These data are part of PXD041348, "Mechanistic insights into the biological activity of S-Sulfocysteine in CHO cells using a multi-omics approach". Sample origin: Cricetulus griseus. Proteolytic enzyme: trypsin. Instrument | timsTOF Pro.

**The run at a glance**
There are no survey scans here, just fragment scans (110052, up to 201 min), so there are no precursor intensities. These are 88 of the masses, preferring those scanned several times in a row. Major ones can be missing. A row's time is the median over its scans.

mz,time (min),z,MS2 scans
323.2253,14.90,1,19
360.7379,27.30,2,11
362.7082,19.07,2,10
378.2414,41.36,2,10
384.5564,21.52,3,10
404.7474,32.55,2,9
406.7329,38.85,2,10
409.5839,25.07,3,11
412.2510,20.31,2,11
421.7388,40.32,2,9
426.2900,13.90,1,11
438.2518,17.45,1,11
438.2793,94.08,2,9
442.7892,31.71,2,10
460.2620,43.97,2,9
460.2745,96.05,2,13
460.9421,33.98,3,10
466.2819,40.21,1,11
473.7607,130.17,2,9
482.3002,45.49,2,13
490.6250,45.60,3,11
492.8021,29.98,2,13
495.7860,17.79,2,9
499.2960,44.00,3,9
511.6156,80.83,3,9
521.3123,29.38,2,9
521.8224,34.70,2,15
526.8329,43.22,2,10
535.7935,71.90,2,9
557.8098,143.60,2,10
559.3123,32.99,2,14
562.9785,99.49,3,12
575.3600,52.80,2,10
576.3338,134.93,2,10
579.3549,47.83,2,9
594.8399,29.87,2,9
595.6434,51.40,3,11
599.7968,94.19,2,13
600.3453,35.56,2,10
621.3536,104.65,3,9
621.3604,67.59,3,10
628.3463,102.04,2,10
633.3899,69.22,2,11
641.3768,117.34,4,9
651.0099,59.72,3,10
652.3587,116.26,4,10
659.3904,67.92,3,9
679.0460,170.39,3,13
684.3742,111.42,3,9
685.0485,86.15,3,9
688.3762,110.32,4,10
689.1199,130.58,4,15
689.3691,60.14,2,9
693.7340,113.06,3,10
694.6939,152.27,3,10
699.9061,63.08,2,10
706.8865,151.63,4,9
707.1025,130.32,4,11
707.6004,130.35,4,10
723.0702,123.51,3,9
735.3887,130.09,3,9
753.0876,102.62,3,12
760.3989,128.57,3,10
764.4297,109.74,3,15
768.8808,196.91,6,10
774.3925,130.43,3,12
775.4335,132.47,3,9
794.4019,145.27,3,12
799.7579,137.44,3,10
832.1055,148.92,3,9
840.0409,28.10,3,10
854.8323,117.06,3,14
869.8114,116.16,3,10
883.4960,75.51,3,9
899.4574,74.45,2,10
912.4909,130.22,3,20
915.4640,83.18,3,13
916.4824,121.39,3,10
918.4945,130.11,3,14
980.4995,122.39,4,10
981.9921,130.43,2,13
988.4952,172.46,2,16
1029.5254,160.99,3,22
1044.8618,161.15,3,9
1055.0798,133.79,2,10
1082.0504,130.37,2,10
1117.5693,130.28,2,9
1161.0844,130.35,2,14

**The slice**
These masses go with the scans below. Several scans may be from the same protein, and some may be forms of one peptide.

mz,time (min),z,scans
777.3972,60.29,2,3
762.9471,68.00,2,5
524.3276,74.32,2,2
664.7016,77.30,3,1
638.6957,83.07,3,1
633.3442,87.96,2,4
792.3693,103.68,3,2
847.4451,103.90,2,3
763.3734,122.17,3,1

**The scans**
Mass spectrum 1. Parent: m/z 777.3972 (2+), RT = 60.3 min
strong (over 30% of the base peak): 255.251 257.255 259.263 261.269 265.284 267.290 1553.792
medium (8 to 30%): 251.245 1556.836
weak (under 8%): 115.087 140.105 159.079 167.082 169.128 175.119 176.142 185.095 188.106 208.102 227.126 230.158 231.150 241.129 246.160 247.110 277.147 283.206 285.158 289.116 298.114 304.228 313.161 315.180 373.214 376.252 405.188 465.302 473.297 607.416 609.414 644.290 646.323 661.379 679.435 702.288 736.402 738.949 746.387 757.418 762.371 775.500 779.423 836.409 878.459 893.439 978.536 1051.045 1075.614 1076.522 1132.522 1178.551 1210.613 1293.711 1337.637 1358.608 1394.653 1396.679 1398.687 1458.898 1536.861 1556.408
Proposed peptides:
#1 (tmtpro)-APSTMTGSGVDAR [0.90]
Ions assigned:
* 1553.792 = parent
* 175.119 = y1
* 376.252 = b1
* 246.160 = y2
* 762.371 = y8
* 1178.551 = y12
* 473.297 = b2
* 661.379 = b4
* 644.290 = y7-NH3
* 1076.522 = b9-H2O

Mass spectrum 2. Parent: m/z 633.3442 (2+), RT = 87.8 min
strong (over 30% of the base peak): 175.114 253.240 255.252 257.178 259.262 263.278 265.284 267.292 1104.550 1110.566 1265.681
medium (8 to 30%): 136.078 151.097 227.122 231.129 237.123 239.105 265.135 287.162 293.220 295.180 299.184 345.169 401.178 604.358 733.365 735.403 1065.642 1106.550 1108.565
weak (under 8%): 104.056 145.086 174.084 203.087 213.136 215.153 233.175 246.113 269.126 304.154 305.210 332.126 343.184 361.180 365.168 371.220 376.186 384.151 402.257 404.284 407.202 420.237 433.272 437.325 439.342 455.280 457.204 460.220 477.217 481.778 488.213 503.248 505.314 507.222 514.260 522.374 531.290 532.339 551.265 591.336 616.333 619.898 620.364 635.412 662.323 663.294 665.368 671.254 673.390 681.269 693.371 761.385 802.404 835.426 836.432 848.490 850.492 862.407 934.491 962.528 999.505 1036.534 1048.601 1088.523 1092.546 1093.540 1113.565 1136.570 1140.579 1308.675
Proposed peptides:
#1 (tmtpro)-VEAMLNER [0.90]
Ions assigned:
* 1265.681 = parent
* 735.403 = b4
* 401.178 = y3-NH3
* 733.365 = y6
* 604.358 = b3
* 662.323 = y5
* 862.407 = y7
* 404.284 = b1
* 848.490 = b5
* 962.528 = b6
* 531.290 = y4
* 514.260 = y4-NH3

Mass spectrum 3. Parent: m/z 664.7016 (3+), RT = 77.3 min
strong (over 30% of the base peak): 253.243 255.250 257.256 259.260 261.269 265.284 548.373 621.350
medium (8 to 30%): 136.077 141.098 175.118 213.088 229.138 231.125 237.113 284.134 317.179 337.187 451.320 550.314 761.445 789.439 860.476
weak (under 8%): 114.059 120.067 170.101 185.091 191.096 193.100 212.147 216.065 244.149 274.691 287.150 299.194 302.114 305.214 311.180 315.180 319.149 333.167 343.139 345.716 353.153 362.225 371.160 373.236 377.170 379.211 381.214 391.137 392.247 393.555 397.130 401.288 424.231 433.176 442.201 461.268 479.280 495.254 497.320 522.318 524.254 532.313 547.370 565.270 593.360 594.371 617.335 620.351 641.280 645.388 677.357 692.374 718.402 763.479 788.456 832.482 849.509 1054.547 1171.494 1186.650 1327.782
Proposed peptides:
#1 (tmtpro)-SSAAPAAPDASVDPK(tmtpro) [0.99]
Ions assigned:
* 621.350 = b4
* 548.373 = y2
* 550.314 = b3
* 789.439 = b6
* 860.476 = b7
* 451.320 = y1
* 761.445 = a6
* 337.187 = internal PAAP
* 832.482 = y5-NH3
* 593.360 = a4
* 522.318 = a3
* 392.247 = b1
* 274.691 = y2 2+
* 532.313 = b3-H2O
* 479.280 = b2
* 718.402 = b5
* 461.268 = b2-H2O
* 305.214 = intact tag
* 849.509 = y5
* 1054.547 = b9-H2O
* 645.388 = y3-H2O
* 1186.650 = y9-NH3
* 677.357 = y11-H2O 2+

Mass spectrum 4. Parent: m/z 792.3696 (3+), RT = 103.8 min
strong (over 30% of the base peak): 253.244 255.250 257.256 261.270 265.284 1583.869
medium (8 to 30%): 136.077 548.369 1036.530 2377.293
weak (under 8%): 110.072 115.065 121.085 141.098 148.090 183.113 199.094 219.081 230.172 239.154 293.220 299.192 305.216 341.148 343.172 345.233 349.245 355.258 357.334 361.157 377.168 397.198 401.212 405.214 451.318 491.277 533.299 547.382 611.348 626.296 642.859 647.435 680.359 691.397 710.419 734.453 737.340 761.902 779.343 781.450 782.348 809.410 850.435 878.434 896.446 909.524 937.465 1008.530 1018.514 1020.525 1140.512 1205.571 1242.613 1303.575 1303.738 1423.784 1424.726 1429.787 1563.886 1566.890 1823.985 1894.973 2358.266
Proposed peptides:
#1 (tmtpro)-NNFESEDYC(cam)MAVC(cam)K(tmtpro) [0.90]
Ions assigned:
* 136.077 = imm(Y)
* 611.348 = y2
* 809.410 = b4
* 533.299 = b2
* 781.450 = y4
* 1140.512 = b7
* 451.318 = y1
* 680.359 = b3
* 710.419 = y3
* 896.446 = b5
* 878.434 = b5-H2O
* 1303.575 = b8
* 305.216 = intact tag
Probable co-eluting peptide: (tmtpro)-ADMDISVPK(tmtpro), charge 2, m/z 792.45; its peaks: b2 491.277, y2 548.369, y3 647.435, b4 737.340, b6 937.465, b7 1036.530

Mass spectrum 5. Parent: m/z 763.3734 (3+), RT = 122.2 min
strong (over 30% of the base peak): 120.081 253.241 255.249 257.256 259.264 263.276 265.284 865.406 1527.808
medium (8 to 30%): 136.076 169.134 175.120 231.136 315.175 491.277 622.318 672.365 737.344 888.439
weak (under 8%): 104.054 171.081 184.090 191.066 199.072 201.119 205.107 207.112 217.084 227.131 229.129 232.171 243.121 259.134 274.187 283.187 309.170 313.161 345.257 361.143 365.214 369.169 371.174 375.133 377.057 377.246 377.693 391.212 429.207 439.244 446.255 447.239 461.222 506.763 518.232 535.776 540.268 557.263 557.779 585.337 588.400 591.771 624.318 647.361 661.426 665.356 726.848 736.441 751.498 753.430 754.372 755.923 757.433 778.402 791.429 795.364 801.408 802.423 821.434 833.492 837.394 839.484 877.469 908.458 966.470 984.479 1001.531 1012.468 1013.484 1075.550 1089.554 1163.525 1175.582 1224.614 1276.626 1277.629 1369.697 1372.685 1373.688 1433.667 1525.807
Proposed peptides:
#1 (tmtpro)-ADMDQFTSSISESPVDVR [0.99]
Ions assigned:
* 120.081 = imm(F)
* 865.406 = b5
* 737.344 = b4
* 888.439 = y8
* 175.120 = y1
* 672.365 = y6
* 491.277 = b2
* 622.318 = b3
* 274.187 = y2
* 1001.531 = y9
* 1012.468 = b6
* 585.337 = y5
* 104.054 = imm(M)
* 1175.582 = y11
* 801.408 = y7
* 1277.629 = y12 M+1
* 984.479 = a6
* 535.776 = y10-H2O 2+
* 1276.626 = y12
* 375.133 = internal MDQ

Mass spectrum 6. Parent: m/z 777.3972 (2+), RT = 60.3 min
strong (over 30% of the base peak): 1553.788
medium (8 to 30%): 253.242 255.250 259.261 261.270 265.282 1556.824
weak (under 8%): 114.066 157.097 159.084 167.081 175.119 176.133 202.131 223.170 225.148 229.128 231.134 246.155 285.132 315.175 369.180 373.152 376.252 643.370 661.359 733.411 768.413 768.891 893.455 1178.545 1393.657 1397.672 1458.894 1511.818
Same precursor as scan 1 and at about the same time. Shared peaks include that scan's b1, y1, y2 and y12.
Proposed peptides:
#1 (tmtpro)-APSTMTGSGVDAR [0.90]
Ions assigned:
* 1553.788 = parent
* 1178.545 = y12
* 175.119 = y1
* 376.252 = b1
* 246.155 = y2
* 229.128 = y2-NH3
* 768.891 = parent-NH3 2+
* 893.455 = b6
* 643.370 = b4-H2O

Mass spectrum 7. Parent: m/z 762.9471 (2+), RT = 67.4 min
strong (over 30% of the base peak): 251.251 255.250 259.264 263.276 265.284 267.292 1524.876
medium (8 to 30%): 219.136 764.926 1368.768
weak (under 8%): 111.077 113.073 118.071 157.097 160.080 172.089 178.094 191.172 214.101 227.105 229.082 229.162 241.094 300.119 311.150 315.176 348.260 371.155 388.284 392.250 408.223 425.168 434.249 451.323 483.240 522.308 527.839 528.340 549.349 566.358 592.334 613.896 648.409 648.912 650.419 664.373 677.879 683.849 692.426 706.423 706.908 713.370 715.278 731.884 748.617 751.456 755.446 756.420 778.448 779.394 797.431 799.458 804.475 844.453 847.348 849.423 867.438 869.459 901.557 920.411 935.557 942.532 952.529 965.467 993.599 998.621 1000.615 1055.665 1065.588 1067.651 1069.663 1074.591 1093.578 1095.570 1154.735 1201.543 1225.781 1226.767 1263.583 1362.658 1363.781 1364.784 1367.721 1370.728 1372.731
Proposed peptides:
#1 (ac)-ADAAVGK(tmtpro)DK(tmtpro) [0.90]
Ions assigned:
* 528.340 = y4 2+
* 706.423 = y8 2+
* 648.912 = y7 2+
* 1055.665 = y4
* 451.323 = y1
* 1154.735 = y5
* 1074.591 = b8
* 566.358 = y2
* 300.119 = b3
* 1225.781 = y6
* 942.532 = b7-NH3
* 371.155 = b4
* 229.082 = b2

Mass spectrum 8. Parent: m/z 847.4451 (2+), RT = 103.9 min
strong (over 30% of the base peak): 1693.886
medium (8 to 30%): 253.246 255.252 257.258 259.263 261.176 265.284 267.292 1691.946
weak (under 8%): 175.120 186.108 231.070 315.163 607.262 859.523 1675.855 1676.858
Proposed peptides:
#1 (tmtpro)-IENVVLDANC(cam)SR [0.90]
Ions assigned:
* 1693.886 = parent
* 607.262 = y5
* 175.120 = y1
* 859.523 = b5

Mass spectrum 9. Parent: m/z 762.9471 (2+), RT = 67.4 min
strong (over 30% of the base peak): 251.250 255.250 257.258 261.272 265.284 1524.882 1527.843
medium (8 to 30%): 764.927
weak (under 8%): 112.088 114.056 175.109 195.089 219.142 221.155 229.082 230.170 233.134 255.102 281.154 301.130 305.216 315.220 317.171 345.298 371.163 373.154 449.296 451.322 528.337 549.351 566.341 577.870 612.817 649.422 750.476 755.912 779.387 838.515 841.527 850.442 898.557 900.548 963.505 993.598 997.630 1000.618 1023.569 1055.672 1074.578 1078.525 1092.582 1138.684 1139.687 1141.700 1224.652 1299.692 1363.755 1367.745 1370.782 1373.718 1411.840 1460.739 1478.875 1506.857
Same precursor as scan 7 and at about the same time. Recurring here: scan 7's b2, b4, b8, y1, y4 and y4 2+.
Proposed peptides:
#1 (ac)-ADAAVGK(tmtpro)DK(tmtpro) [0.90]
Ions assigned:
* 1524.882 = parent
* 114.056 = b1
* 1411.840 = y8
* 1055.672 = y4
* 371.163 = b4
* 451.322 = y1
* 577.870 = y5 2+
* 229.082 = b2
* 305.216 = intact tag
* 566.341 = y2
* 528.337 = y4 2+
* 1074.578 = b8

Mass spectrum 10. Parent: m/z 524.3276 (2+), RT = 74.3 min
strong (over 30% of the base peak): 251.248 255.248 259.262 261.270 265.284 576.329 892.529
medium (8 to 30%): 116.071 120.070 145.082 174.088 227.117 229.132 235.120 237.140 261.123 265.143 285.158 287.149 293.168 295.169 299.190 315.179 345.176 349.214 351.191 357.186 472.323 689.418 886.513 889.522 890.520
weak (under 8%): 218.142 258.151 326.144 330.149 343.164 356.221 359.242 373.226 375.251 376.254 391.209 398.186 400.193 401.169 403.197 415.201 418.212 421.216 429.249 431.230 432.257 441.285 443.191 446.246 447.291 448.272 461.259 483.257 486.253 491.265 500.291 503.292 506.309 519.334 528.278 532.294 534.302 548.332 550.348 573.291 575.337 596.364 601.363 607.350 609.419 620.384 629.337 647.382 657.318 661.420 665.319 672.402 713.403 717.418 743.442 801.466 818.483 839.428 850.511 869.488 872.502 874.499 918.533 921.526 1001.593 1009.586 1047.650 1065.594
Proposed peptides: not identified

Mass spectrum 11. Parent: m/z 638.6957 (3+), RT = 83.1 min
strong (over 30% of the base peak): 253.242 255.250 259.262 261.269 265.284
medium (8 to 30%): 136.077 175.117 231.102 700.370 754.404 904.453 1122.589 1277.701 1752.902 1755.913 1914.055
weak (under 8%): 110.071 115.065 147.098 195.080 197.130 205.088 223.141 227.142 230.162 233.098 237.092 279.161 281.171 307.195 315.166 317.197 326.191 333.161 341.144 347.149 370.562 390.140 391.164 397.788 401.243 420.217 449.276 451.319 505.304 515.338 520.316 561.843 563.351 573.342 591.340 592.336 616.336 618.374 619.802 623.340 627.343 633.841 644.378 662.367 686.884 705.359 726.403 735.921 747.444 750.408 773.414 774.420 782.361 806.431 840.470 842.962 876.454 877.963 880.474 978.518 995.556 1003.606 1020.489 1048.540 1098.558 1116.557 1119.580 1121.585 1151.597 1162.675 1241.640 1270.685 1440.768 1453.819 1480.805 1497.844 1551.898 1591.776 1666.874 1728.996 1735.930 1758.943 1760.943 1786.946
Proposed peptides:
#1 (tmtpro)-GK(tmtpro)TDMEEVIQR [0.90]
Ions assigned:
* 1914.055 = parent
* 175.117 = y1
* 904.453 = y7
* 700.370 = b7 2+
* 627.343 = y5-NH3
* 644.378 = y5
* 1270.685 = b6
* 515.338 = y4
* 1480.805 = b8-H2O
* 773.414 = y6

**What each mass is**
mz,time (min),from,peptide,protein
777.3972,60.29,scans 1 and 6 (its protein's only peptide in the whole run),(tmtpro)-APSTMTGSGVDAR,Atg9a (rests on one peptide)
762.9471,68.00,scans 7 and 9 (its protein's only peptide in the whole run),(ac)-ADAAVGK(tmtpro)DK(tmtpro),Chrac1 (rests on one peptide)
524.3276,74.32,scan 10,not assigned,-
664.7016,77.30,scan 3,(tmtpro)-SSAAPAAPDASVDPK(tmtpro),Arid1b
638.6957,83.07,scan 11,(tmtpro)-GK(tmtpro)TDMEEVIQR,Paip1
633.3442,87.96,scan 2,(tmtpro)-VEAMLNER,Aplp2
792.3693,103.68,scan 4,(tmtpro)-NNFESEDYC(cam)MAVC(cam)K(tmtpro),Aplp2
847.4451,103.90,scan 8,(tmtpro)-IENVVLDANC(cam)SR,Paip1
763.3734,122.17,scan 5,(tmtpro)-ADMDQFTSSISESPVDVR,Aplp2

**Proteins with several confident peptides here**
- Scans 2, 4 and 5: 3 peptides of Amyloid beta precursor like protein 2 (Aplp2, A0A9J7JNS8). These scans cover residues 375-388, 487-494 and 597-614 of its 790 residues.
- Scans 8 and 11: 2 peptides of Polyadenylate-binding protein-interacting protein 1 (Paip1, A0A8C2LRD5). These scans cover residues 258-280 of its 392 residues.